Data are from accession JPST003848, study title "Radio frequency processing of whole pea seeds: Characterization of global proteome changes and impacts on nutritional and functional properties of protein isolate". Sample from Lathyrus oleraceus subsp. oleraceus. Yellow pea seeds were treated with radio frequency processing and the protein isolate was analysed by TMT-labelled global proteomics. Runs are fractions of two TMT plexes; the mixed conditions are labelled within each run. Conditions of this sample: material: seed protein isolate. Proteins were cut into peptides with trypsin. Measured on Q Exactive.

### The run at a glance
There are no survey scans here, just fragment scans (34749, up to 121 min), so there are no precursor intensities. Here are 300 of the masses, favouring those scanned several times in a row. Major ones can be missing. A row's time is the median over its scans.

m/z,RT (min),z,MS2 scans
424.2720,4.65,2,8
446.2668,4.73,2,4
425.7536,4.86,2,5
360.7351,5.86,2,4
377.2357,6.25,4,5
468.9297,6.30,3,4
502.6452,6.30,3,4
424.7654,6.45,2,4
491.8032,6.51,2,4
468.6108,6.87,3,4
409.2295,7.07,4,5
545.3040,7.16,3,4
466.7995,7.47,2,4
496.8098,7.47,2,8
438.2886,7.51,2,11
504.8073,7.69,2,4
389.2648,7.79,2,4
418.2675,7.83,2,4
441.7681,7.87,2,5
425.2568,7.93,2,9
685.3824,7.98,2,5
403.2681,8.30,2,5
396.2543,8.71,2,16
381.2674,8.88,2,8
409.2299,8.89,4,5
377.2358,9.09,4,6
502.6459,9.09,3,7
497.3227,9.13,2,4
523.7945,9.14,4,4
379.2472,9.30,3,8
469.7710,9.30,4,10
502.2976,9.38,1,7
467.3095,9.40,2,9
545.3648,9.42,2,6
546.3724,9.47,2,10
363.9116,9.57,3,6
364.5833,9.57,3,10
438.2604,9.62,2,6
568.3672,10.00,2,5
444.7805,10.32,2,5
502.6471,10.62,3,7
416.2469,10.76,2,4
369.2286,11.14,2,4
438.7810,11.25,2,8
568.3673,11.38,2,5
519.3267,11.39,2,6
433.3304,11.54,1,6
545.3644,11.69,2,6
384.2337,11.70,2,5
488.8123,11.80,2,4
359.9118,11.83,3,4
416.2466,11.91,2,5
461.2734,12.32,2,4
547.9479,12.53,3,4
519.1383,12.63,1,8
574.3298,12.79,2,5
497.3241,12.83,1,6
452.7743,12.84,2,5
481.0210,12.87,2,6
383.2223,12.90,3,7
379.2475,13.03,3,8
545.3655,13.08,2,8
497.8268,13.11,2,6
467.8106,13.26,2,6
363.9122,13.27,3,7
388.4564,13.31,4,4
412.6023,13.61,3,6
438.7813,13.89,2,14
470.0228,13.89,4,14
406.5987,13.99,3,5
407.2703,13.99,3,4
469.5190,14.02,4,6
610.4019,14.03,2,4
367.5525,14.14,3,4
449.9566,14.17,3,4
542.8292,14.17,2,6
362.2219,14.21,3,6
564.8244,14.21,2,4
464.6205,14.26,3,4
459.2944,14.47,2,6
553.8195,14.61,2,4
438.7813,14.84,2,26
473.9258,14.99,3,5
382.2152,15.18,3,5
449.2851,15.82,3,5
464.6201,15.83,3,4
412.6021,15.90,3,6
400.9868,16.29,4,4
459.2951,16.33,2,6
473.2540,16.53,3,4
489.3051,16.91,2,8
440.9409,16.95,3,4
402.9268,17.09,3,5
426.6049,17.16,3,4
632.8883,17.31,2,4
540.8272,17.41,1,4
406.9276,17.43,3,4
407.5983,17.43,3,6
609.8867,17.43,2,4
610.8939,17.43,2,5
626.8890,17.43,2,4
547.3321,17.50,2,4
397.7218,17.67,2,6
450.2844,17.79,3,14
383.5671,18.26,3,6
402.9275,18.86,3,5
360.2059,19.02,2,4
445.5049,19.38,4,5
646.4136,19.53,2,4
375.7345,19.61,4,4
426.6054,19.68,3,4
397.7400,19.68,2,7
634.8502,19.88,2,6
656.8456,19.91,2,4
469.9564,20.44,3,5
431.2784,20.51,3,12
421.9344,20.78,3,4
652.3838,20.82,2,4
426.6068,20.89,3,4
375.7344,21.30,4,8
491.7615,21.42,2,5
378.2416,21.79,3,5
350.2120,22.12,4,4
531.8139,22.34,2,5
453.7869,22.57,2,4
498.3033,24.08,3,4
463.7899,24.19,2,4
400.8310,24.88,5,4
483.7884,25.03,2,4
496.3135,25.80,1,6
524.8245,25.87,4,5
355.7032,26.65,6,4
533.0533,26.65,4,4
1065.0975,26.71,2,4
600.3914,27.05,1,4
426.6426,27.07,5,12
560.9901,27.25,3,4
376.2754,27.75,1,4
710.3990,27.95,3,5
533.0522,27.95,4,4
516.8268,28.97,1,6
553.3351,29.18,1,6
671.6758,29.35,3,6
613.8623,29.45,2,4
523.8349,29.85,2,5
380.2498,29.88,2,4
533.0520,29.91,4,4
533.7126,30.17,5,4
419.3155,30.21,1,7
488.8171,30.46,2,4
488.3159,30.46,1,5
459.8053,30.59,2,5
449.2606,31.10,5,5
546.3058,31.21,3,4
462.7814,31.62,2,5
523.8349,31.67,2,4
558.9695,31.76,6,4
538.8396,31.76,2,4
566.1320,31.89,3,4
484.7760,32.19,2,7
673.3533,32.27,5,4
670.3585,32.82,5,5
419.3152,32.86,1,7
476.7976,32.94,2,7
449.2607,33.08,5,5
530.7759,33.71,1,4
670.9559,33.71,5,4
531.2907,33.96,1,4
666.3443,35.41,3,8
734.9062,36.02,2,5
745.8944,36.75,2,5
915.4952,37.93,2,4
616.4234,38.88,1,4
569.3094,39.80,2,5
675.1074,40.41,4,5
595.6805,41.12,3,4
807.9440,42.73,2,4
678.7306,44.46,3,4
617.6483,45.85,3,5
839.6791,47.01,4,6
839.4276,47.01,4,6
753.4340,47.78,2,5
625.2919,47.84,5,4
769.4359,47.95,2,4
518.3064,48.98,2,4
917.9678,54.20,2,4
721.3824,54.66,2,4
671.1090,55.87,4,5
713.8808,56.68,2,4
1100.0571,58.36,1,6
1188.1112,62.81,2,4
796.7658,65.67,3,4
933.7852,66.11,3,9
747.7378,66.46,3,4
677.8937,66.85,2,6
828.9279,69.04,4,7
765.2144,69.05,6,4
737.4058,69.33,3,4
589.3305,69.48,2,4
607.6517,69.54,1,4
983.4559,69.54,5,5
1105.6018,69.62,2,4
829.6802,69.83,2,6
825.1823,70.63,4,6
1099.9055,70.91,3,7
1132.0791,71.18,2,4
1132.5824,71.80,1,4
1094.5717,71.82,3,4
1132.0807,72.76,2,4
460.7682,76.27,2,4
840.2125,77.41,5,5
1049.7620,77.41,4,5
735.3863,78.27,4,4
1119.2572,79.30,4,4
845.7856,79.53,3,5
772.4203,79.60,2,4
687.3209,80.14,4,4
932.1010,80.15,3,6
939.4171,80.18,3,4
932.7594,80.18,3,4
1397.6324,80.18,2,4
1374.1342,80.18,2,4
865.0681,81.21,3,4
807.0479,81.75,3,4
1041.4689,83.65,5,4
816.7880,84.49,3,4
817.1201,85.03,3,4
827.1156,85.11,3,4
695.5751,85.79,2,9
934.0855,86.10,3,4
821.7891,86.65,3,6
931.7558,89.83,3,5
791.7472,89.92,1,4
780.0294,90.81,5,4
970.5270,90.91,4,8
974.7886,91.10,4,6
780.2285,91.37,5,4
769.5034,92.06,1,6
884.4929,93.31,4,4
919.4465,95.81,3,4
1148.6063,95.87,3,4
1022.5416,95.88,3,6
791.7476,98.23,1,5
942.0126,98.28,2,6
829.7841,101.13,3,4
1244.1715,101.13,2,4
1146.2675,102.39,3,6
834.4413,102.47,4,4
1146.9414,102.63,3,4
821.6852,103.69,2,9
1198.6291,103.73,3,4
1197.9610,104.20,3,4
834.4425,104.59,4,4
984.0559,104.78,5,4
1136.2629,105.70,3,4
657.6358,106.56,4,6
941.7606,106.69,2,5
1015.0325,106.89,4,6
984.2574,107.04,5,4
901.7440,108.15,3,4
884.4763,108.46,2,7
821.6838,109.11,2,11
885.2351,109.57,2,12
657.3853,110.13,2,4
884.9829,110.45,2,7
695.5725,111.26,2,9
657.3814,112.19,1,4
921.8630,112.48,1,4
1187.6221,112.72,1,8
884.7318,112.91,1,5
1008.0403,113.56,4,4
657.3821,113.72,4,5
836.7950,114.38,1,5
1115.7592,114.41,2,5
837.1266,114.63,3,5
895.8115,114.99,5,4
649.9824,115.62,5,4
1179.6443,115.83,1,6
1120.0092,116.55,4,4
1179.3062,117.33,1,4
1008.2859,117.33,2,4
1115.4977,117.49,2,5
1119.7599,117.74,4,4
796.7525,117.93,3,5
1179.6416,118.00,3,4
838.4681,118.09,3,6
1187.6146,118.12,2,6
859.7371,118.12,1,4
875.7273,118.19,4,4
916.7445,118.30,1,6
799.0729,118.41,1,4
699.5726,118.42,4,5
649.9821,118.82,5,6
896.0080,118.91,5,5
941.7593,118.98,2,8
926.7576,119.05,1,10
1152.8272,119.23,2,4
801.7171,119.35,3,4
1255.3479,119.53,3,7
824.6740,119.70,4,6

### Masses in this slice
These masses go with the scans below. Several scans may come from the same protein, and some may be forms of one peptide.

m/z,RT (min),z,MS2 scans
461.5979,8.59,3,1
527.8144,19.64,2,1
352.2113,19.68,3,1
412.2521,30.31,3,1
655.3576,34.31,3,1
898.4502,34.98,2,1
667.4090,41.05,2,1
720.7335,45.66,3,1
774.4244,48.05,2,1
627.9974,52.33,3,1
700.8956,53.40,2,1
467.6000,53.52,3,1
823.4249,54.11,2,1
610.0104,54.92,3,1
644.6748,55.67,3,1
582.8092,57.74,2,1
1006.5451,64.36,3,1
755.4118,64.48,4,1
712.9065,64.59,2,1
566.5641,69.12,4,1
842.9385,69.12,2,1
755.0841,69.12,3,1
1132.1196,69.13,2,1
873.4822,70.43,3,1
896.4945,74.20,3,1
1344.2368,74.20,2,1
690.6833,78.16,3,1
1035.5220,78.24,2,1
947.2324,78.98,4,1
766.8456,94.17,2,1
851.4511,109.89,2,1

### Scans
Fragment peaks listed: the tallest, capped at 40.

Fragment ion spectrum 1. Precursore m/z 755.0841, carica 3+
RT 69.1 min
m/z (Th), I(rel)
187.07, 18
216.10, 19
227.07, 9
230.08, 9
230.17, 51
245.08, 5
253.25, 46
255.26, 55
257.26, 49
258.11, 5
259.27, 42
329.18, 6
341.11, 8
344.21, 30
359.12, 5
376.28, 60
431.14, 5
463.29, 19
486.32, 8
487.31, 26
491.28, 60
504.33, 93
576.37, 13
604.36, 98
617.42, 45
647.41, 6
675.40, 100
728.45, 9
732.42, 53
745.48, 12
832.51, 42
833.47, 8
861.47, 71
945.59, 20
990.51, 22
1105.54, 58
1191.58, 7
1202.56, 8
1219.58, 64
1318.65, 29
Top hit: (+229.16)-NFLAGEEDNVISQIQK(+229.16)
Confidence: 0.99
Source protein: Cupin type-1 domain-containing protein (KIW84_050650, A0A9D5AEW2)
Fragment annotation: 376.28 (y1), 504.33 (y2), 617.42 (y3), 745.48 (y4), 832.51 (y5), 945.59 (y6), 344.21 (b1), 491.28 (b2), 604.36 (b3), 675.40 (b4), 732.42 (b5), 861.47 (b6), 990.51 (b7), 1105.54 (b8), 1219.58 (b9), 1318.65 (b10), 486.32 (y2-H2O), 487.31 (y2-NH3), 728.45 (y4-NH3), 1202.56 (b9-NH3), 463.29 (a2), 576.37 (a3), 647.41 (a4), 833.47 (a6), 1191.58 (a9), 187.07 (GE internal), 216.10 (SQ internal), 227.07 (ED-H2O internal), 230.08 (DN internal), 245.08 (ED internal), 258.11 (AGE internal), 329.18 (ISQ internal), 341.11 (EDN-H2O internal), 359.12 (EDN internal), 431.14 (GEED internal), 230.17 (intact tag)

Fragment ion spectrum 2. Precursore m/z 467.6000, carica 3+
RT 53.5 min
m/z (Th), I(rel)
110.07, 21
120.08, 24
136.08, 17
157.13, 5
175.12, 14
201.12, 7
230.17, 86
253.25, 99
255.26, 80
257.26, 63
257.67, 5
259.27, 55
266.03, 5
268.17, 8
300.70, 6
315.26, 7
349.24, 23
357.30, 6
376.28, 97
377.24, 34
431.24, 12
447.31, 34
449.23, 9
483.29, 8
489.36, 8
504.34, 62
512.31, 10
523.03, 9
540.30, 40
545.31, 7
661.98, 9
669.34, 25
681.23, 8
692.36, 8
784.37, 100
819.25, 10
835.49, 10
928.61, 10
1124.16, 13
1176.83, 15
Top hit: (+229.16)-FYEDLGAK(+229.16)
Confidence: 0.99
Source protein: N-acetyltransferase domain-containing protein (KIW84_062917, A0A9D4W7K5)
Fragment annotation: 376.28 (y1), 447.31 (y2), 504.34 (y3), 431.24 (y6++), 377.24 (b1), 540.30 (b2), 669.34 (b3), 784.37 (b4), 300.70 (y4-NH3++), 349.24 (a1), 512.31 (a2), 120.08 (imm(F)), 136.08 (imm(Y)), 230.17 (intact tag)

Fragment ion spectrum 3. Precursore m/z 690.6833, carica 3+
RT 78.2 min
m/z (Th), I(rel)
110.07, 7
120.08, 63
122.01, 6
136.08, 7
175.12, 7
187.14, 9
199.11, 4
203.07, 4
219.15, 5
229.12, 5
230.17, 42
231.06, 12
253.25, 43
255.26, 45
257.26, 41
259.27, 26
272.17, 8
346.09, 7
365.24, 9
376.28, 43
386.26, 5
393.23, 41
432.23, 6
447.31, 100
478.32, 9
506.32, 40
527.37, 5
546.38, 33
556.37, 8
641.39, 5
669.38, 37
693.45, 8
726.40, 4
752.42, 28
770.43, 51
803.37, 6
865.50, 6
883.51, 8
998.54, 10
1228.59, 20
Top hit: [+229.1629]-YIYTIDDDC[+45.9877]FVAK[+229.1629]
Confidence: 0.90
Source protein: Probable UDP-arabinopyranose mutase 1 (UPTG, O04300)
Fragment annotation: 376.28 (y1), 447.31 (y2), 546.38 (y3), 693.45 (y4), 393.23 (b1), 506.32 (b2), 669.38 (b3), 770.43 (b4), 883.51 (b5), 998.54 (b6), 1228.59 (b8), 752.42 (b4-H2O), 865.50 (b5-H2O), 365.24 (a1), 478.32 (a2), 641.39 (a3), 203.07 (DD-CO internal), 229.12 (ID internal), 231.06 (DD internal), 346.09 (DDD internal), 120.08 (imm(F)), 136.08 (imm(Y)), 230.17 (intact tag)

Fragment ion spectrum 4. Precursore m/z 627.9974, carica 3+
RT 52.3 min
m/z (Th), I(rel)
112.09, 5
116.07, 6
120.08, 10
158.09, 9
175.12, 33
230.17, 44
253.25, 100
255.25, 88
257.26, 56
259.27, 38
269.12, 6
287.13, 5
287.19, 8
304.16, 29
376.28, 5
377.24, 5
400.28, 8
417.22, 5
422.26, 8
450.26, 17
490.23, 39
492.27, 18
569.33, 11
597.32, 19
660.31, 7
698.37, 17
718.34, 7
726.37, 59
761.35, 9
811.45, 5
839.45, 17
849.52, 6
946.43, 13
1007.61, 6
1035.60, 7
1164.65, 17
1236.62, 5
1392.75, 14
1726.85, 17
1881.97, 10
Top hit: (+229.16)-FDK(+229.16)WELDGEER
Confidence: 0.99
Source protein: Sucrose-phosphatase (KIW84_062492, A0A9D4W606)
Fragment annotation: 175.12 (y1), 304.16 (y2), 490.23 (y4), 718.34 (y6), 377.24 (b1), 492.27 (b2), 849.52 (b3), 1035.60 (b4), 1164.65 (b5), 1392.75 (b7), 158.09 (y1-NH3), 287.13 (y2-NH3), 1007.61 (a4), 1881.97 (precursor), 112.09 (imm(R-NH3)), 120.08 (imm(F)), 230.17 (intact tag)

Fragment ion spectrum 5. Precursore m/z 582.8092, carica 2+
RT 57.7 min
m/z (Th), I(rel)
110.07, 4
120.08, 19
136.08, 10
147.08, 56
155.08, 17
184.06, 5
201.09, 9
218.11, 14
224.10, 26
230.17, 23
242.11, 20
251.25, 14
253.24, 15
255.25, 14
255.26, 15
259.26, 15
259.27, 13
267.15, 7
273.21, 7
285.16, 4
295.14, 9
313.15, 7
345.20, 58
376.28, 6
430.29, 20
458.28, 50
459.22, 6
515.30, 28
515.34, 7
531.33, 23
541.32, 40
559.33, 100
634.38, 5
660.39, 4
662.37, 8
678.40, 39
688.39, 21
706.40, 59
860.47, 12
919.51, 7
Top hit: (+229.16)-DLTFPGSAQ
Confidence: 0.99
Source protein: Cupin type-1 domain-containing protein (KIW84_050650, A0A9D5AEW2)
Fragment annotation: 147.08 (y1), 218.11 (y2), 459.22 (y5), 345.20 (b1), 458.28 (b2), 559.33 (b3), 706.40 (b4), 860.47 (b6), 201.09 (y2-NH3), 541.32 (b3-H2O), 688.39 (b4-H2O), 430.29 (a2), 531.33 (a3), 678.40 (a4), 155.08 (PG internal), 224.10 (PGS-H2O internal), 242.11 (PGS internal), 313.15 (PGSA internal), 120.08 (imm(F)), 230.17 (intact tag)

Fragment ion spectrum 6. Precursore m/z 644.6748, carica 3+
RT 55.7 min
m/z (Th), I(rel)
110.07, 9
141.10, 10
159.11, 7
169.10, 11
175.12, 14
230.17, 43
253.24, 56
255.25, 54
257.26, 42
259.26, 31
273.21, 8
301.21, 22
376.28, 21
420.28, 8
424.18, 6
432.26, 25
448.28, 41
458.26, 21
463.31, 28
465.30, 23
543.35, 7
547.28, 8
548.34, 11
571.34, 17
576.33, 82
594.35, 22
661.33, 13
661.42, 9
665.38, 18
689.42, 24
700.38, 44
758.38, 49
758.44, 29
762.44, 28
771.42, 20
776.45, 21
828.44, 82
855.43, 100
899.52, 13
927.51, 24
Top hit: (+229.16)-AFQLSVSDPPNDTVGR
Confidence: 0.99
Source protein: 26S proteasome non-ATPase regulatory subunit 4 homolog (KIW84_043059, A0A9D5AU64)
Fragment annotation: 175.12 (y1), 432.26 (y4), 547.28 (y5), 661.33 (y6), 758.38 (y7), 855.43 (y8), 301.21 (b1), 448.28 (b2), 576.33 (b3), 689.42 (b4), 776.45 (b5), 758.44 (b5-H2O), 273.21 (a1), 420.28 (a2), 548.34 (a3), 661.42 (a4), 424.18 (DPPN internal), 230.17 (intact tag)
Apparently also in the isolation window: (+229.16)-NNLEAGVIEPAMSK(+229.16)/3 at m/z 644.36, with 376.28 (y1), 458.26 (b2), 463.31 (y2), 571.34 (b3), 594.35 (y3), 665.38 (y4), 700.38 (b4), 762.44 (y5), 771.42 (b5), 828.44 (b6), 927.51 (b7)

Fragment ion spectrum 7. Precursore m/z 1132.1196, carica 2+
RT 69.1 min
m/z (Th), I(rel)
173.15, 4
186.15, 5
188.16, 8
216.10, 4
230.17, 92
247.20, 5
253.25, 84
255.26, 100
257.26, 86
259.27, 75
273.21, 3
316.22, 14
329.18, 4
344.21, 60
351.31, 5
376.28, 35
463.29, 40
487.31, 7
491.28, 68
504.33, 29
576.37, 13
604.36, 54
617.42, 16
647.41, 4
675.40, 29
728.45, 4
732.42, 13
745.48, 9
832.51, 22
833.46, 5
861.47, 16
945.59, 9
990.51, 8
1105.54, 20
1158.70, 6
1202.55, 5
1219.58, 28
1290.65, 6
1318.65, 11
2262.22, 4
Same neutral mass as scan 1, at another charge and at about the same time. Shared peaks include scan 1's b9, b10, y1, y2, y3, y4, y5 and y6.
Top hit: (+229.16)-NFLAGEEDNVISQIQK(+229.16)
Confidence: 0.99
Source protein: Cupin type-1 domain-containing protein (KIW84_050650, A0A9D5AEW2)
Fragment annotation: 376.28 (y1), 504.33 (y2), 617.42 (y3), 745.48 (y4), 832.51 (y5), 945.59 (y6), 1158.70 (y8), 344.21 (b1), 491.28 (b2), 604.36 (b3), 675.40 (b4), 732.42 (b5), 861.47 (b6), 990.51 (b7), 1105.54 (b8), 1219.58 (b9), 1318.65 (b10), 487.31 (y2-NH3), 728.45 (y4-NH3), 1202.55 (b9-NH3), 316.22 (a1), 463.29 (a2), 576.37 (a3), 647.41 (a4), 1290.65 (a10), 216.10 (SQ internal), 329.18 (ISQ internal), 230.17 (intact tag)

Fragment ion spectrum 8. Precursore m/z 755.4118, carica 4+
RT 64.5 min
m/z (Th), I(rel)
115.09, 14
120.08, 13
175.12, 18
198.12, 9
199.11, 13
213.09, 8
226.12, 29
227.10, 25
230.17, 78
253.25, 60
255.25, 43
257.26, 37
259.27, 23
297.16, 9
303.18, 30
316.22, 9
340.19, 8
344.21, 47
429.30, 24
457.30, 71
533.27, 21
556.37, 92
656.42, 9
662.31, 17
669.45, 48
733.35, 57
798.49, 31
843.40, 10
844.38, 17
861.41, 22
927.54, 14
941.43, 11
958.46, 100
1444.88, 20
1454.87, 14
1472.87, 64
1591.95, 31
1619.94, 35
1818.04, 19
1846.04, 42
Top hit: (+229.16)-NIVIEETSK(+229.16)FPELTPQAETEQR isolated at M+1
Confidence: 0.99
Source protein: Sucrose-phosphatase (KIW84_062492, A0A9D4W606)
Fragment annotation: 175.12 (y1), 303.18 (y2), 533.27 (y4), 662.31 (y5), 733.35 (y6), 861.41 (y7), 958.46 (y8), 344.21 (b1), 457.30 (b2), 556.37 (b3), 669.45 (b4), 798.49 (b5), 927.54 (b6), 1472.87 (b9), 1619.94 (b10), 1846.04 (b12), 843.40 (y7-H2O), 844.38 (y7-NH3), 941.43 (y8-NH3), 1454.87 (b9-H2O), 316.22 (a1), 429.30 (a2), 1444.88 (a9), 1591.95 (a10), 1818.04 (a12), 198.12 (PQ-CO internal), 199.11 (TP internal), 226.12 (PQ internal), 227.10 (PE internal), 297.16 (PQA internal), 340.19 (PEL internal), 120.08 (imm(F)), 230.17 (intact tag)

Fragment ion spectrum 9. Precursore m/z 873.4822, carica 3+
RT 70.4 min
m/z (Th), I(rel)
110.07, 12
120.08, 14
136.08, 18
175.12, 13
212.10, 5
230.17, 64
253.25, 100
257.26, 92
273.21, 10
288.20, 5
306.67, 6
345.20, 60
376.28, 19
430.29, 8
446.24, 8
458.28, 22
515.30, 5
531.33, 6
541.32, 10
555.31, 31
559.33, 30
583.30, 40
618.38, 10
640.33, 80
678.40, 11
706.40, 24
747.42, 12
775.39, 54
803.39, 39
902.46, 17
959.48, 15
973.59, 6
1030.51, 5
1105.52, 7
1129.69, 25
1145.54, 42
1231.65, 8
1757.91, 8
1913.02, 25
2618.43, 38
Against scan 5, the neutral mass is about 1453.82 Da heavier. Shared peaks include scan 5's b1, b2, b3 and b4. Moved by the same mass: scan 5's y5 to 1913.02 (y15 here).
Top hit: (+229.16)-DLTFPGSAQEVDRLLENQK(+229.16)
Confidence: 0.99
Source protein: Cupin type-1 domain-containing protein (KIW84_050650, A0A9D5AEW2)
Fragment annotation: 376.28 (y1), 618.38 (y3), 747.42 (y4), 973.59 (y6), 1129.69 (y7), 1913.02 (y15), 345.20 (b1), 458.28 (b2), 559.33 (b3), 706.40 (b4), 541.32 (b3-H2O), 430.29 (a2), 531.33 (a3), 678.40 (a4), 2618.43 (precursor), 120.08 (imm(F)), 230.17 (intact tag)

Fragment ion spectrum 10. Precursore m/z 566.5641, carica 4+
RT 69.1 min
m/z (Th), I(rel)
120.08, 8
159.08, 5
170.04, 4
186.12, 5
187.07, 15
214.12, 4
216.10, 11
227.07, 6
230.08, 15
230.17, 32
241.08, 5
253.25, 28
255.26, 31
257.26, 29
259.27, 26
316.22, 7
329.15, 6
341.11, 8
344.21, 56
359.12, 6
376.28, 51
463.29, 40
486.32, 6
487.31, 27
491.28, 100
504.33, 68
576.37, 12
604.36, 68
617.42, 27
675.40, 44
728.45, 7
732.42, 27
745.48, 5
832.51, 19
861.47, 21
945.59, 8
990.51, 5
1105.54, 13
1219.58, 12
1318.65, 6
The same neutral mass as scan 7, in a different charge state and at about the same time. Shared peaks include that scan's b9, b10, y1, y2, y3, y4, y5 and y6.
Top hit: (+229.16)-NFLAGEEDNVISQIQK(+229.16)
Confidence: 0.99
Source protein: Cupin type-1 domain-containing protein (KIW84_050650, A0A9D5AEW2)
Fragment annotation: 376.28 (y1), 504.33 (y2), 617.42 (y3), 745.48 (y4), 832.51 (y5), 945.59 (y6), 344.21 (b1), 491.28 (b2), 604.36 (b3), 675.40 (b4), 732.42 (b5), 861.47 (b6), 990.51 (b7), 1105.54 (b8), 1219.58 (b9), 1318.65 (b10), 486.32 (y2-H2O), 487.31 (y2-NH3), 728.45 (y4-NH3), 316.22 (a1), 463.29 (a2), 576.37 (a3), 159.08 (GE-CO internal), 186.12 (NV-CO internal), 187.07 (GE internal), 214.12 (NV internal), 216.10 (SQ internal), 230.08 (DN internal), 329.15 (DNV internal), 341.11 (EDN-H2O internal), 359.12 (EDN internal), 120.08 (imm(F)), 230.17 (intact tag)

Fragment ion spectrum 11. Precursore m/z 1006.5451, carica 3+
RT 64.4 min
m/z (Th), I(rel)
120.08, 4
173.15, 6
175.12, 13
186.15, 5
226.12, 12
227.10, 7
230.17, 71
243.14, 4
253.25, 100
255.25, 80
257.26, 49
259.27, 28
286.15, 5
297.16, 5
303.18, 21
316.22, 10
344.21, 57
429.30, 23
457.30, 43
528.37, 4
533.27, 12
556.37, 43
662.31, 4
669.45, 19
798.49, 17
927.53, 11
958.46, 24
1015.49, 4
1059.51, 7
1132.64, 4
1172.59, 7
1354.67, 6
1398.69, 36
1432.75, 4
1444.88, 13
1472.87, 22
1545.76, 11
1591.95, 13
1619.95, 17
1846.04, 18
Top hit: (+229.16)-NIVIEETSK(+229.16)FPELTPQAETEQR
Confidence: 0.99
Source protein: Sucrose-phosphatase (KIW84_062492, A0A9D4W606)
Fragment annotation: 175.12 (y1), 303.18 (y2), 533.27 (y4), 662.31 (y5), 958.46 (y8), 1059.51 (y9), 1172.59 (y10), 1398.69 (y12), 1545.76 (y13), 344.21 (b1), 457.30 (b2), 556.37 (b3), 669.45 (b4), 798.49 (b5), 927.53 (b6), 1472.87 (b9), 1619.95 (b10), 1846.04 (b12), 286.15 (y2-NH3), 316.22 (a1), 429.30 (a2), 528.37 (a3), 1444.88 (a9), 1591.95 (a10), 226.12 (PQ internal), 227.10 (PE internal), 243.14 (IE internal), 297.16 (PQA internal), 120.08 (imm(F)), 230.17 (intact tag)

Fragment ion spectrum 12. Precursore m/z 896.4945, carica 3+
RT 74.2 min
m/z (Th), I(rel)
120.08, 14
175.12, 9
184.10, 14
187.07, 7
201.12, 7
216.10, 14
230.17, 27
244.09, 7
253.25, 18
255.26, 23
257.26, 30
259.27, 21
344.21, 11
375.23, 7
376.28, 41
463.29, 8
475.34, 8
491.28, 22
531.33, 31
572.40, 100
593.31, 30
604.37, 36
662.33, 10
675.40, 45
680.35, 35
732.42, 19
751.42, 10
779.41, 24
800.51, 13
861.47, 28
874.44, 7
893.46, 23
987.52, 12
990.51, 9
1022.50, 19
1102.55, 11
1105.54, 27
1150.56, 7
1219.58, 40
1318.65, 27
Compared with scan 1, this peptide measures about 424.23 Da heavier. Recurring here: scan 1's b4, b5, b6, b7, b8, b9, b10 and y1.
Top hit: (+229.16)-NFLAGEEDNVISQIQK(+100.02)PVK(+229.16)
Confidence: 0.90
Source protein: Cupin type-1 domain-containing protein (KIW84_050650, A0A9D5AEW2)
Fragment annotation: 376.28 (y1), 475.34 (y2), 572.40 (y3), 800.51 (y4), 344.21 (b1), 491.28 (b2), 604.37 (b3), 675.40 (b4), 732.42 (b5), 861.47 (b6), 990.51 (b7), 1105.54 (b8), 1219.58 (b9), 1318.65 (b10), 463.29 (a2), 187.07 (GE internal), 201.12 (IS internal), 216.10 (SQ internal), 120.08 (imm(F)), 230.17 (intact tag)

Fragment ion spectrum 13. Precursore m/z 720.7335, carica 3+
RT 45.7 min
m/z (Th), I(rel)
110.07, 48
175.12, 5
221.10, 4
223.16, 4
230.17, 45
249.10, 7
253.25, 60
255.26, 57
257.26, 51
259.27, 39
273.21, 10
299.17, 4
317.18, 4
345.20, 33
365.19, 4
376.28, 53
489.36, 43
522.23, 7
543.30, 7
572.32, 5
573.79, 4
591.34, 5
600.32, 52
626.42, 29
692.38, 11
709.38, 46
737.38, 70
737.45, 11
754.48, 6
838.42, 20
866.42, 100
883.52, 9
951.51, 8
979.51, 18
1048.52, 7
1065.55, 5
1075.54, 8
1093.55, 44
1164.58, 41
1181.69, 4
Top hit: (+229.16)-DPTGHEINALEQHIK(+229.16)
Confidence: 0.99
Source protein: Probable UDP-arabinopyranose mutase 1 (UPTG, O04300)
Fragment annotation: 376.28 (y1), 489.36 (y2), 626.42 (y3), 754.48 (y4), 883.52 (y5), 1181.69 (y8), 345.20 (b1), 543.30 (b3), 600.32 (b4), 737.38 (b5), 866.42 (b6), 979.51 (b7), 1093.55 (b8), 1164.58 (b9), 737.45 (y4-NH3), 1075.54 (b8-H2O), 573.79 (b9-H2O++), 572.32 (a4), 709.38 (a5), 838.42 (a6), 951.51 (a7), 1065.55 (a8), 299.17 (INA internal), 522.23 (PTGHE internal), 110.07 (imm(H)), 230.17 (intact tag)

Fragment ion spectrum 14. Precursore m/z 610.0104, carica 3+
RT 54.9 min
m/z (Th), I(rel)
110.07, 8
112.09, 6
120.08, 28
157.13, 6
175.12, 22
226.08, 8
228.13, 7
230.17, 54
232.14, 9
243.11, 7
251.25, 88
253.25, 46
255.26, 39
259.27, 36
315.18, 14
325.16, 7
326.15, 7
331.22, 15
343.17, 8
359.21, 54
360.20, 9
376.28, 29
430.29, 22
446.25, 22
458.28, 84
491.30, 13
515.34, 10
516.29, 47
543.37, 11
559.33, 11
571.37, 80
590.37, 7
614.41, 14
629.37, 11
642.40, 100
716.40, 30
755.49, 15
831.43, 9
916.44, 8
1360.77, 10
Top hit: (+229.16)-EVIAINQDSLGVQGR
Confidence: 0.99
Source protein: Alpha-galactosidase (KIW84_052146, A0A9D4WQZ0)
Fragment annotation: 175.12 (y1), 232.14 (y2), 360.20 (y3), 516.29 (y5), 629.37 (y6), 716.40 (y7), 831.43 (y8), 359.21 (b1), 458.28 (b2), 571.37 (b3), 642.40 (b4), 755.49 (b5), 343.17 (y3-NH3), 331.22 (a1), 430.29 (a2), 543.37 (a3), 614.41 (a4), 228.13 (IN internal), 243.11 (NQ internal), 112.09 (imm(R-NH3)), 230.17 (intact tag)

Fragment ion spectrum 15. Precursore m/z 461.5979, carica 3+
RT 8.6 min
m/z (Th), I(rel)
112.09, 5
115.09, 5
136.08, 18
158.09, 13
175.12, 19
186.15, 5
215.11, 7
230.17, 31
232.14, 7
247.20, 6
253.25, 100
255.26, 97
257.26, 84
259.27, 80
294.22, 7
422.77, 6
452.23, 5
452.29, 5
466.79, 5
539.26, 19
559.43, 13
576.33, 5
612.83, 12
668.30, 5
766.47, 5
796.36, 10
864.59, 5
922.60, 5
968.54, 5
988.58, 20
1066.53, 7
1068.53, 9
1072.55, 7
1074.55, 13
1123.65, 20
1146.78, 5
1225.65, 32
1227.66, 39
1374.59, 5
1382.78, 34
Top hit: (+229.16)-K(+229.16)QESGYGR
Confidence: 0.99
Source protein: Uncharacterized protein (KIW84_011824, A0A9D5BFW8)
Fragment annotation: 175.12 (y1), 232.14 (y2), 452.23 (y4), 539.26 (y5), 668.30 (y6), 796.36 (y7), 294.22 (b1++), 422.77 (b3++), 988.58 (b5), 576.33 (b6++), 158.09 (y1-NH3), 215.11 (y2-NH3), 559.43 (a1), 1382.78 (precursor), 112.09 (imm(R-NH3)), 136.08 (imm(Y)), 230.17 (intact tag)

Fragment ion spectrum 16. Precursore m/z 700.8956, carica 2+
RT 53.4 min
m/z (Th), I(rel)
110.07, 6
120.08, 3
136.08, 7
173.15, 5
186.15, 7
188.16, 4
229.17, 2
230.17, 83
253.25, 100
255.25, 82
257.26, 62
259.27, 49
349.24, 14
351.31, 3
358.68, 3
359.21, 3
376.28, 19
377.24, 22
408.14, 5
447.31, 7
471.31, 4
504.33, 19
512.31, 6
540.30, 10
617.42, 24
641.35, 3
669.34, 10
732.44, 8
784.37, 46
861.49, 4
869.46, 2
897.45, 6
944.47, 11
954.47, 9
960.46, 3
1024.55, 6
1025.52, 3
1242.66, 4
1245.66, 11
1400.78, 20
Same neutral mass as scan 2, at another charge and at about the same time. Recurring here: that scan's b1, b2, b3, b4, y1, y2 and y3.
Top hit: (+229.16)-FYEDLGAK(+229.16)
Confidence: 0.99
Source protein: N-acetyltransferase domain-containing protein (KIW84_062917, A0A9D4W7K5)
Fragment annotation: 376.28 (y1), 447.31 (y2), 504.33 (y3), 617.42 (y4), 732.44 (y5), 861.49 (y6), 1024.55 (y7), 377.24 (b1), 540.30 (b2), 669.34 (b3), 784.37 (b4), 897.45 (b5), 954.47 (b6), 1025.52 (b7), 349.24 (a1), 512.31 (a2), 641.35 (a3), 869.46 (a5), 1400.78 (precursor), 408.14 (YED internal), 120.08 (imm(F)), 136.08 (imm(Y)), 230.17 (intact tag)

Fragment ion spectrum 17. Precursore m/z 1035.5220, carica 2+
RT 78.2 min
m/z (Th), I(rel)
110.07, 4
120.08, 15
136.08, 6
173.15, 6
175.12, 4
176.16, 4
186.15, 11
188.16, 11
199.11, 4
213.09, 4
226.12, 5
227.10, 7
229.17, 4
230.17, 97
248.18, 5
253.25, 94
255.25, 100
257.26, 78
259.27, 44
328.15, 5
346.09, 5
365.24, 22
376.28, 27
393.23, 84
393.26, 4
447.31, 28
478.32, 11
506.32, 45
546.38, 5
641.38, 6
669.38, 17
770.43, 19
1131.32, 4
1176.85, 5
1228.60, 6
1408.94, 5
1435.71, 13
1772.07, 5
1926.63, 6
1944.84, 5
Same neutral mass as scan 3, in a different charge state and at about the same time. Shared peaks include scan 3's b1, b2, b3, b4, b8, y1, y2 and y3.
Top hit: [+229.1629]-YIYTIDDDC[+45.9877]FVAK[+229.1629]
Confidence: 0.90
Source protein: Probable UDP-arabinopyranose mutase 1 (UPTG, O04300)
Fragment annotation: 376.28 (y1), 447.31 (y2), 546.38 (y3), 393.23 (b1), 506.32 (b2), 669.38 (b3), 770.43 (b4), 1228.60 (b8), 365.24 (a1), 478.32 (a2), 641.38 (a3), 346.09 (DDD internal), 120.08 (imm(F)), 136.08 (imm(Y)), 230.17 (intact tag)

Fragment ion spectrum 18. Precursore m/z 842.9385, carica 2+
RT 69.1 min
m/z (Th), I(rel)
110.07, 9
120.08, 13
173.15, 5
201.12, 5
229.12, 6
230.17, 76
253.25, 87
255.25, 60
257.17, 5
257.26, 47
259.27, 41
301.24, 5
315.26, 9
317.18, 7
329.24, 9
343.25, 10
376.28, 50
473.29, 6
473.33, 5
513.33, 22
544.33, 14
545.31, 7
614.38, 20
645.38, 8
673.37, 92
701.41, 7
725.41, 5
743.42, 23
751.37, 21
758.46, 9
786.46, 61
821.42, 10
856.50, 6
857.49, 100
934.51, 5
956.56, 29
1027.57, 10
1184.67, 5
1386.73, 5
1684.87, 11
Top hit: [+229.1629]-ISDEFIPEC[+45.9877]K[+229.1629]
Confidence: 0.65
Source protein: Peptidase M16C associated domain-containing protein (KIW84_046508, A0A9D4XR61), if the peptide is right
Fragment annotation: 376.28 (y1), 751.37 (y4), 343.25 (b1), 545.31 (b3), 821.42 (b5), 934.51 (b6), 315.26 (a1), 1684.87 (precursor), 120.08 (imm(F)), 230.17 (intact tag)
Apparently also in the isolation window: (+229.16)-VGSAEIAVLDSDLGNIETHK(+229.16)/3 at m/z 842.80, with 473.29 (b3), 513.33 (y2), 544.33 (b4), 614.38 (y3), 673.37 (b5), 743.42 (y4), 786.46 (b6), 857.49 (b7), 956.56 (b8), 1027.57 (y7), 1184.67 (b10), 1386.73 (b12)

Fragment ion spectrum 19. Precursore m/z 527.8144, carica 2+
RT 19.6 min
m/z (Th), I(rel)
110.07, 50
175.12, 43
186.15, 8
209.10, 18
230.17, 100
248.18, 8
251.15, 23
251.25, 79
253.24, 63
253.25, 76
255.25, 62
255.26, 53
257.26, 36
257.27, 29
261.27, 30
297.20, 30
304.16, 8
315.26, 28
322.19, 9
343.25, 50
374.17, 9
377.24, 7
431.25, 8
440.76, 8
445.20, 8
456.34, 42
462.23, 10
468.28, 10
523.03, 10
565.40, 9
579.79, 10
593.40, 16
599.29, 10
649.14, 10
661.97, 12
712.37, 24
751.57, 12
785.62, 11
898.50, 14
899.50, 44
Top hit: (+229.16)-ILHASER
Confidence: 0.98
Source protein: Sucrose-phosphatase (KIW84_062492, A0A9D4W606)
Fragment annotation: 175.12 (y1), 304.16 (y2), 462.23 (y4), 599.29 (y5), 712.37 (y6), 343.25 (b1), 456.34 (b2), 593.40 (b3), 440.76 (b6++), 374.17 (y3-NH3), 445.20 (y4-NH3), 315.26 (a1), 565.40 (a3), 322.19 (LHA internal), 110.07 (imm(H)), 230.17 (intact tag)

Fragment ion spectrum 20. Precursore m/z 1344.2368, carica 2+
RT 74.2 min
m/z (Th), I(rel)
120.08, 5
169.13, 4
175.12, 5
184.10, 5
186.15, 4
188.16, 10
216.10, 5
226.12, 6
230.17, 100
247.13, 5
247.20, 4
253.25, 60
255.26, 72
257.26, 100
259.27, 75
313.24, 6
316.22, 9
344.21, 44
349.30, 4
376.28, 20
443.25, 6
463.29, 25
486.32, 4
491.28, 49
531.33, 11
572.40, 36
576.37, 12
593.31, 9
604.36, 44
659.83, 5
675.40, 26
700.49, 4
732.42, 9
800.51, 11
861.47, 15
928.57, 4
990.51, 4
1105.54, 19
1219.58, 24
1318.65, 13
Same neutral mass as scan 12, at another charge and at about the same time. Recurring here: that scan's b6, b7, b8, b9, b10, y1, y3 and y4.
Top hit: (+229.16)-NFLAGEEDNVISQIQK(+100.02)PVK(+229.16)
Confidence: 0.85
Source protein: Cupin type-1 domain-containing protein (KIW84_050650, A0A9D5AEW2)
Fragment annotation: 376.28 (y1), 572.40 (y3), 800.51 (y4), 928.57 (y5), 344.21 (b1), 491.28 (b2), 604.36 (b3), 675.40 (b4), 732.42 (b5), 861.47 (b6), 990.51 (b7), 1105.54 (b8), 1219.58 (b9), 1318.65 (b10), 316.22 (a1), 463.29 (a2), 576.37 (a3), 216.10 (SQ internal), 120.08 (imm(F)), 230.17 (intact tag)

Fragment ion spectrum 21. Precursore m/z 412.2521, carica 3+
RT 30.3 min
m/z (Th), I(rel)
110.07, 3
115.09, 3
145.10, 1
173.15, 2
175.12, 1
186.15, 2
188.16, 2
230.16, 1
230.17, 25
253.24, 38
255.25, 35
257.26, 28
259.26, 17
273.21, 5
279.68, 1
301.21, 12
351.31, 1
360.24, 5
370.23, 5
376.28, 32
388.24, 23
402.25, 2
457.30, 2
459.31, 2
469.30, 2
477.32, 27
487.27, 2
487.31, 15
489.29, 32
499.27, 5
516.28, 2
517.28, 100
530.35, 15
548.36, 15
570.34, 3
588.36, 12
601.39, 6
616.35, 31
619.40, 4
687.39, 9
Top hit: (+229.16)-ASEVAATK(+229.16)
Confidence: 0.99
Source protein: Probable UDP-arabinopyranose mutase 1 (UPTG, O04300)
Fragment annotation: 376.28 (y1), 477.32 (y2), 548.36 (y3), 619.40 (y4), 301.21 (b1), 388.24 (b2), 517.28 (b3), 616.35 (b4), 687.39 (b5), 459.31 (y2-H2O), 230.16 (y2-H2O++), 530.35 (y3-H2O), 601.39 (y4-H2O), 370.23 (b2-H2O), 499.27 (b3-H2O), 273.21 (a1), 360.24 (a2), 489.29 (a3), 588.36 (a4), 230.17 (intact tag)

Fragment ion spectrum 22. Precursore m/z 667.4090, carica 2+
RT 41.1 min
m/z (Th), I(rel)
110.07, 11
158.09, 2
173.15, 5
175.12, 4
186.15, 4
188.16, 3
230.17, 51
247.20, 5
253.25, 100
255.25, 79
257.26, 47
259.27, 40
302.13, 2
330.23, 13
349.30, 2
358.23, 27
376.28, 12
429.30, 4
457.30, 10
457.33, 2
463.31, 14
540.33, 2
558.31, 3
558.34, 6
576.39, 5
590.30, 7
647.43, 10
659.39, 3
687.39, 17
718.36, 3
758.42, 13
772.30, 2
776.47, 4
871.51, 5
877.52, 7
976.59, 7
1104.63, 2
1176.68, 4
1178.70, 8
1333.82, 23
Top hit: (+229.16)-QVTEALSK(+229.16)
Confidence: 0.99
Source protein: Sucrose-phosphatase (KIW84_062492, A0A9D4W606)
Fragment annotation: 376.28 (y1), 463.31 (y2), 576.39 (y3), 647.43 (y4), 776.47 (y5), 877.52 (y6), 976.59 (y7), 358.23 (b1), 457.30 (b2), 558.34 (b3), 687.39 (b4), 758.42 (b5), 871.51 (b6), 540.33 (b3-H2O), 330.23 (a1), 429.30 (a2), 659.39 (a4), 302.13 (TEA internal), 230.17 (intact tag)

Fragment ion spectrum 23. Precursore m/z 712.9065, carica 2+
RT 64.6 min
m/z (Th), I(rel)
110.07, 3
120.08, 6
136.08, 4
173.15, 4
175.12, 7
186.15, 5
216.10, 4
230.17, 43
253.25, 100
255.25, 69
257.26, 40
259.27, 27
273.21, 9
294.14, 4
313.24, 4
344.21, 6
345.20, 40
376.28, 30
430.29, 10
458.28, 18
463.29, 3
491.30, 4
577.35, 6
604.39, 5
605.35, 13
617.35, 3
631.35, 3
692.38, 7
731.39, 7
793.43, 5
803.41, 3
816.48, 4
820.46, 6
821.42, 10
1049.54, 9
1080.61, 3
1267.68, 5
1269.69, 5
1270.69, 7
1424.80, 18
Top hit: (+229.16)-DLFSELDK(+229.16)
Confidence: 0.99
Source protein: Ubiquitin carboxyl-terminal hydrolase (KIW84_045938, A0A9D5AXF6)
Fragment annotation: 376.28 (y1), 491.30 (y2), 604.39 (y3), 820.46 (y5), 1080.61 (y7), 345.20 (b1), 458.28 (b2), 605.35 (b3), 692.38 (b4), 821.42 (b5), 1049.54 (b7), 803.41 (b5-H2O), 430.29 (a2), 577.35 (a3), 793.43 (a5), 1424.80 (precursor), 120.08 (imm(F)), 230.17 (intact tag)

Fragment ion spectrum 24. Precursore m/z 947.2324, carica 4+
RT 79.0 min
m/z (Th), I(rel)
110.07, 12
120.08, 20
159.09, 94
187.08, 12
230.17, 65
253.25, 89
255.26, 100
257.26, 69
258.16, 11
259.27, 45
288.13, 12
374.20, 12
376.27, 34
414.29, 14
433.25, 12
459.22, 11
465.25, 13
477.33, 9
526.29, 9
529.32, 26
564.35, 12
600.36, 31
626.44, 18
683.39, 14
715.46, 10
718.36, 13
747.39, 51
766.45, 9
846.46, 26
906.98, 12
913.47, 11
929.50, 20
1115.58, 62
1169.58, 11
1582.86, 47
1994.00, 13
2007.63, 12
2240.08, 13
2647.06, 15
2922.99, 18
Top hit: (+229.16)-LADAM(+15.99)VTWVEAWDEINNNK(+229.16)SEETTSTK(+229.16)
Confidence: 0.90
Source protein: Probable UDP-arabinopyranose mutase 1 (UPTG, O04300)
Fragment annotation: 376.27 (y1), 477.33 (y2), 564.35 (y3), 766.45 (y5), 1582.86 (y10), 414.29 (b2), 529.32 (b3), 600.36 (b4), 747.39 (b5), 846.46 (b6), 683.39 (b5-CH4SO), 929.50 (b7-H2O), 1115.58 (b8-H2O), 288.13 (TW internal), 159.09 (imm(W)), 230.17 (intact tag)

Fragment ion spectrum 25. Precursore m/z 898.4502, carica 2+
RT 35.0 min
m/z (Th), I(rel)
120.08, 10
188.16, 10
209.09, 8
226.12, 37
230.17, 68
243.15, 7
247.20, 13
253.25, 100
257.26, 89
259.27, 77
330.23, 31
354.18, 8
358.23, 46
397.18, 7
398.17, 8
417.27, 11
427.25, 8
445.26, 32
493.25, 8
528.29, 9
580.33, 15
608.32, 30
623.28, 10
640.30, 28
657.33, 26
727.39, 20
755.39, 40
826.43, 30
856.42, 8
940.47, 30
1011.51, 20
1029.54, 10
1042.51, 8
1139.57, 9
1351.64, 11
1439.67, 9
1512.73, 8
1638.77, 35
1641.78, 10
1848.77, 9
Top hit: (+229.16)-QSYFANAQPQQRE
Confidence: 0.99
Source protein: Cupin type-1 domain-containing protein (KIW84_050650, A0A9D5AEW2)
Fragment annotation: 657.33 (y5), 856.42 (y7), 1351.64 (y11), 358.23 (b1), 445.26 (b2), 608.32 (b3), 755.39 (b4), 826.43 (b5), 940.47 (b6), 1011.51 (b7), 1139.57 (b8), 640.30 (y5-NH3), 427.25 (b2-H2O), 330.23 (a1), 417.27 (a2), 580.33 (a3), 727.39 (a4), 226.12 (QP internal), 354.18 (QPQ internal), 398.17 (SYF internal), 120.08 (imm(F)), 230.17 (intact tag)

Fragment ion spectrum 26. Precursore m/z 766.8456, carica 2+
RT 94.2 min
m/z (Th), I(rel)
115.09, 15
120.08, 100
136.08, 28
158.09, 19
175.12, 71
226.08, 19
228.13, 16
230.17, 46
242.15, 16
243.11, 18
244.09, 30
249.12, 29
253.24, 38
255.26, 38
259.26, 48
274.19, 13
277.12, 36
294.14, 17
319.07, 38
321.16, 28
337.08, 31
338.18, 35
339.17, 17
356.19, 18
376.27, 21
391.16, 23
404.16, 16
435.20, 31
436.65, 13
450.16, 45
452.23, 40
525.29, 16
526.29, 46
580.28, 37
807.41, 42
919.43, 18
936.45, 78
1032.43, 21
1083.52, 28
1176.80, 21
Top hit: unassigned

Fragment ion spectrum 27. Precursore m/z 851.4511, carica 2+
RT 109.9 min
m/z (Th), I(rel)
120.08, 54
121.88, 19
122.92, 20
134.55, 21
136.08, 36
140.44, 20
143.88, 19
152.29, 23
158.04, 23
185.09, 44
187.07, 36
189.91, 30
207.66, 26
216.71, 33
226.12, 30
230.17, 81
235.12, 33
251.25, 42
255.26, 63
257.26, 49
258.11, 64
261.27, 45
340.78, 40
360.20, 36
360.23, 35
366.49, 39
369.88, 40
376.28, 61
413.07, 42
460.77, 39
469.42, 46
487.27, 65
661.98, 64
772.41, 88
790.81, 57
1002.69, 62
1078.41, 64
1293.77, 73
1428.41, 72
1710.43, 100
Top hit: no reliable match

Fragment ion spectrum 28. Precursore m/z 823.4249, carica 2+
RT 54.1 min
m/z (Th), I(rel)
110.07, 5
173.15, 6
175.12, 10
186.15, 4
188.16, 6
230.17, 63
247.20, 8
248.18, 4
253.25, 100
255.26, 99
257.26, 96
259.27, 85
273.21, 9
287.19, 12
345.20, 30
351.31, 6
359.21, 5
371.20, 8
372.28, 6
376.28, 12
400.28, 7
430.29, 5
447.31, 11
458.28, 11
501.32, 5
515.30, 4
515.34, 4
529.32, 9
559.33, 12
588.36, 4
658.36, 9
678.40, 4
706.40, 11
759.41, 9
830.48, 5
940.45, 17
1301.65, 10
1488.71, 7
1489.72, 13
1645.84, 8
Relative to scan 5, this peptide measures about 481.23 Da heavier. The peaks in common include that scan's b1, b2, b3 and b4. Shifted by that mass: that scan's y5 to 940.45 (y9 here).
Top hit: (+229.16)-DLTFPGSAQEVD(-18.01)R
Confidence: 0.80
Source protein: Cupin type-1 domain-containing protein (KIW84_050650, A0A9D5AEW2), if the peptide is right
Fragment annotation: 175.12 (y1), 371.20 (y3), 940.45 (y9), 1301.65 (y12), 345.20 (b1), 458.28 (b2), 559.33 (b3), 706.40 (b4), 430.29 (a2), 678.40 (a4), 1645.84 (precursor), 230.17 (intact tag)

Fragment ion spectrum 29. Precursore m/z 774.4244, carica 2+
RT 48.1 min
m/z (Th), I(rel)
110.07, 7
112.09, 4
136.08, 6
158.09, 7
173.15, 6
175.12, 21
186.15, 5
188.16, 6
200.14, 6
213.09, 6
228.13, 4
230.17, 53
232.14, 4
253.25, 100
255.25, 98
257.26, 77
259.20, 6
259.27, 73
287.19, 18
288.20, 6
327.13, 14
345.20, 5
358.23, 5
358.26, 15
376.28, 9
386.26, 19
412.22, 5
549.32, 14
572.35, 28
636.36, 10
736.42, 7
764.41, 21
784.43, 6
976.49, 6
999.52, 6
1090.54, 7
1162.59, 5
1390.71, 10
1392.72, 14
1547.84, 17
Top hit: (+229.16)-GVYSQPDNILGR
Confidence: 0.99
Source protein: Peptidase M16C associated domain-containing protein (KIW84_046508, A0A9D4XR61)
Fragment annotation: 175.12 (y1), 232.14 (y2), 572.35 (y5), 784.43 (y7), 999.52 (y9), 1162.59 (y10), 287.19 (b1), 386.26 (b2), 549.32 (b3), 636.36 (b4), 764.41 (b5), 976.49 (b7), 1090.54 (b8), 158.09 (y1-NH3), 259.20 (a1), 358.26 (a2), 736.42 (a5), 1547.84 (precursor), 327.13 (PDN internal), 112.09 (imm(R-NH3)), 136.08 (imm(Y)), 230.17 (intact tag)

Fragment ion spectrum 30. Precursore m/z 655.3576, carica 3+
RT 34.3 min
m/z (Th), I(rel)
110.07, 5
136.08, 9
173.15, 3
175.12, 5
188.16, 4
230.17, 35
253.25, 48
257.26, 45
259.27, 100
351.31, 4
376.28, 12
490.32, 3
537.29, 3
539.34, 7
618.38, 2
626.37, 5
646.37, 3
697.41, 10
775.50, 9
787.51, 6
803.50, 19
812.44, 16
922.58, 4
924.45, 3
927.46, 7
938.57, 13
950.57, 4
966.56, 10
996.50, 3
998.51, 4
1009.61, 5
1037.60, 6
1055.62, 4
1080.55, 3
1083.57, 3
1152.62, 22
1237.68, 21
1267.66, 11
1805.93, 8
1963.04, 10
Top hit: no reliable match

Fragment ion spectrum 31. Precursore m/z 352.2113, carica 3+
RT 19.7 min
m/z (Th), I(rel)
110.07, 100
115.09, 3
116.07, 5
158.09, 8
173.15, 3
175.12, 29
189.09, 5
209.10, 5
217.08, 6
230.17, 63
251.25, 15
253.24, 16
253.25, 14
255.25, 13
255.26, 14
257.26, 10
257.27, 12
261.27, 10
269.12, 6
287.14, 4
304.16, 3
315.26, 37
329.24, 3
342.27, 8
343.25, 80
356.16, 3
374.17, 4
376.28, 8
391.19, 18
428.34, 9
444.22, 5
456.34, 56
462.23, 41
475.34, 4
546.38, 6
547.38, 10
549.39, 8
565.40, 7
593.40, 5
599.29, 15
The same neutral mass as scan 19, in a different charge state and at about the same time. Shared peaks include that scan's b1, b2, b3, y1, y2, y4 and y5.
Top hit: (+229.16)-ILHASER
Confidence: 0.99
Source protein: Sucrose-phosphatase (KIW84_062492, A0A9D4W606)
Fragment annotation: 175.12 (y1), 304.16 (y2), 391.19 (y3), 462.23 (y4), 599.29 (y5), 343.25 (b1), 456.34 (b2), 593.40 (b3), 158.09 (y1-NH3), 287.14 (y2-NH3), 374.17 (y3-NH3), 444.22 (y4-H2O), 315.26 (a1), 428.34 (a2), 565.40 (a3), 189.09 (SE-CO internal), 209.10 (HA internal), 217.08 (SE internal), 110.07 (imm(H)), 230.17 (intact tag)

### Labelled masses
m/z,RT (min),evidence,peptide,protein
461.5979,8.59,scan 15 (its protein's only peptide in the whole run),(+229.16)-K(+229.16)QESGYGR,Uncharacterized protein (A0A9D5BFW8) (rests on one peptide)
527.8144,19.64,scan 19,(+229.16)-ILHASER,Sucrose-phosphatase (A0A9D4W606)
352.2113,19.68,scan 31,(+229.16)-ILHASER,Sucrose-phosphatase (A0A9D4W606)
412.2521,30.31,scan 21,(+229.16)-ASEVAATK(+229.16),UPTG
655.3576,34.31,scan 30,unknown,-
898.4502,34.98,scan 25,(+229.16)-QSYFANAQPQQRE,Cupin type-1 domain-containing protein (A0A9D5AEW2)
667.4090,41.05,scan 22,(+229.16)-QVTEALSK(+229.16),Sucrose-phosphatase (A0A9D4W606)
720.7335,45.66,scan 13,(+229.16)-DPTGHEINALEQHIK(+229.16),UPTG
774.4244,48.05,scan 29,(+229.16)-GVYSQPDNILGR,Peptidase M16C associated domain-containing protein (A0A9D4XR61)
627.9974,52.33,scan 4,(+229.16)-FDK(+229.16)WELDGEER,Sucrose-phosphatase (A0A9D4W606)
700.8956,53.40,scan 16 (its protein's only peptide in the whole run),(+229.16)-FYEDLGAK(+229.16),N-acetyltransferase domain-containing protein (A0A9D4W7K5) (rests on one peptide)
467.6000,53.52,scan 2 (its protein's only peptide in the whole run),(+229.16)-FYEDLGAK(+229.16),N-acetyltransferase domain-containing protein (A0A9D4W7K5) (rests on one peptide)
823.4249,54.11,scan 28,(+229.16)-DLTFPGSAQEVD(-18.01)R (uncertain),"Cupin type-1 domain-containing protein (A0A9D5AEW2), if the peptide is right"
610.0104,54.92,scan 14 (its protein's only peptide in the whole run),(+229.16)-EVIAINQDSLGVQGR,Alpha-galactosidase (A0A9D4WQZ0) (rests on one peptide)
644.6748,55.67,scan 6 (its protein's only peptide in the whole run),(+229.16)-AFQLSVSDPPNDTVGR,26S proteasome non-ATPase regulatory subunit 4 homolog (A0A9D5AU64) (rests on one peptide)
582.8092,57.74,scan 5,(+229.16)-DLTFPGSAQ,Cupin type-1 domain-containing protein (A0A9D5AEW2)
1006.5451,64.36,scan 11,(+229.16)-NIVIEETSK(+229.16)FPELTPQAETEQR,Sucrose-phosphatase (A0A9D4W606)
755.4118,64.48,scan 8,(+229.16)-NIVIEETSK(+229.16)FPELTPQAETEQR isolated at M+1,Sucrose-phosphatase (A0A9D4W606)
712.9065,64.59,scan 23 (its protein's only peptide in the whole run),(+229.16)-DLFSELDK(+229.16),Ubiquitin carboxyl-terminal hydrolase (A0A9D5AXF6) (rests on one peptide)
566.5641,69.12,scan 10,(+229.16)-NFLAGEEDNVISQIQK(+229.16),Cupin type-1 domain-containing protein (A0A9D5AEW2)
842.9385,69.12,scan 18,[+229.1629]-ISDEFIPEC[+45.9877]K[+229.1629] (uncertain),"Peptidase M16C associated domain-containing protein (A0A9D4XR61), if the peptide is right"
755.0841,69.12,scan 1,(+229.16)-NFLAGEEDNVISQIQK(+229.16),Cupin type-1 domain-containing protein (A0A9D5AEW2)
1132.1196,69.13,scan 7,(+229.16)-NFLAGEEDNVISQIQK(+229.16),Cupin type-1 domain-containing protein (A0A9D5AEW2)
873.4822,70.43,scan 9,(+229.16)-DLTFPGSAQEVDRLLENQK(+229.16),Cupin type-1 domain-containing protein (A0A9D5AEW2)
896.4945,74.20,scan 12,(+229.16)-NFLAGEEDNVISQIQK(+100.02)PVK(+229.16),Cupin type-1 domain-containing protein (A0A9D5AEW2)
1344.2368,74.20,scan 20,(+229.16)-NFLAGEEDNVISQIQK(+100.02)PVK(+229.16),Cupin type-1 domain-containing protein (A0A9D5AEW2)
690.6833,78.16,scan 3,[+229.1629]-YIYTIDDDC[+45.9877]FVAK[+229.1629],UPTG
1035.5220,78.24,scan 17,[+229.1629]-YIYTIDDDC[+45.9877]FVAK[+229.1629],UPTG
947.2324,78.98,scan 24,(+229.16)-LADAM(+15.99)VTWVEAWDEINNNK(+229.16)SEETTSTK(+229.16),UPTG
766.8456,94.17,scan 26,unknown,-
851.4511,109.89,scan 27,unknown,-

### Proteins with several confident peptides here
- Scans 1, 5, 7, 9, 10, 12, 20 and 25: 5 peptides of Cupin type-1 domain-containing protein (KIW84_050650, A0A9D5AEW2). These scans cover residues 396-446 of its 463 residues. Scan 28 may belong here too.
- Scans 3, 13, 17, 21 and 24: 4 peptides of Probable UDP-arabinopyranose mutase 1 (UPTG, O04300). These scans cover residues 98-125 and 330-364 of its 364 residues.
- Scans 4, 8, 11, 19, 22 and 31: 4 peptides of Sucrose-phosphatase (KIW84_062492, A0A9D4W606). These scans cover residues 105-126, 141-148, 241-247 and 373-383 of its 419 residues.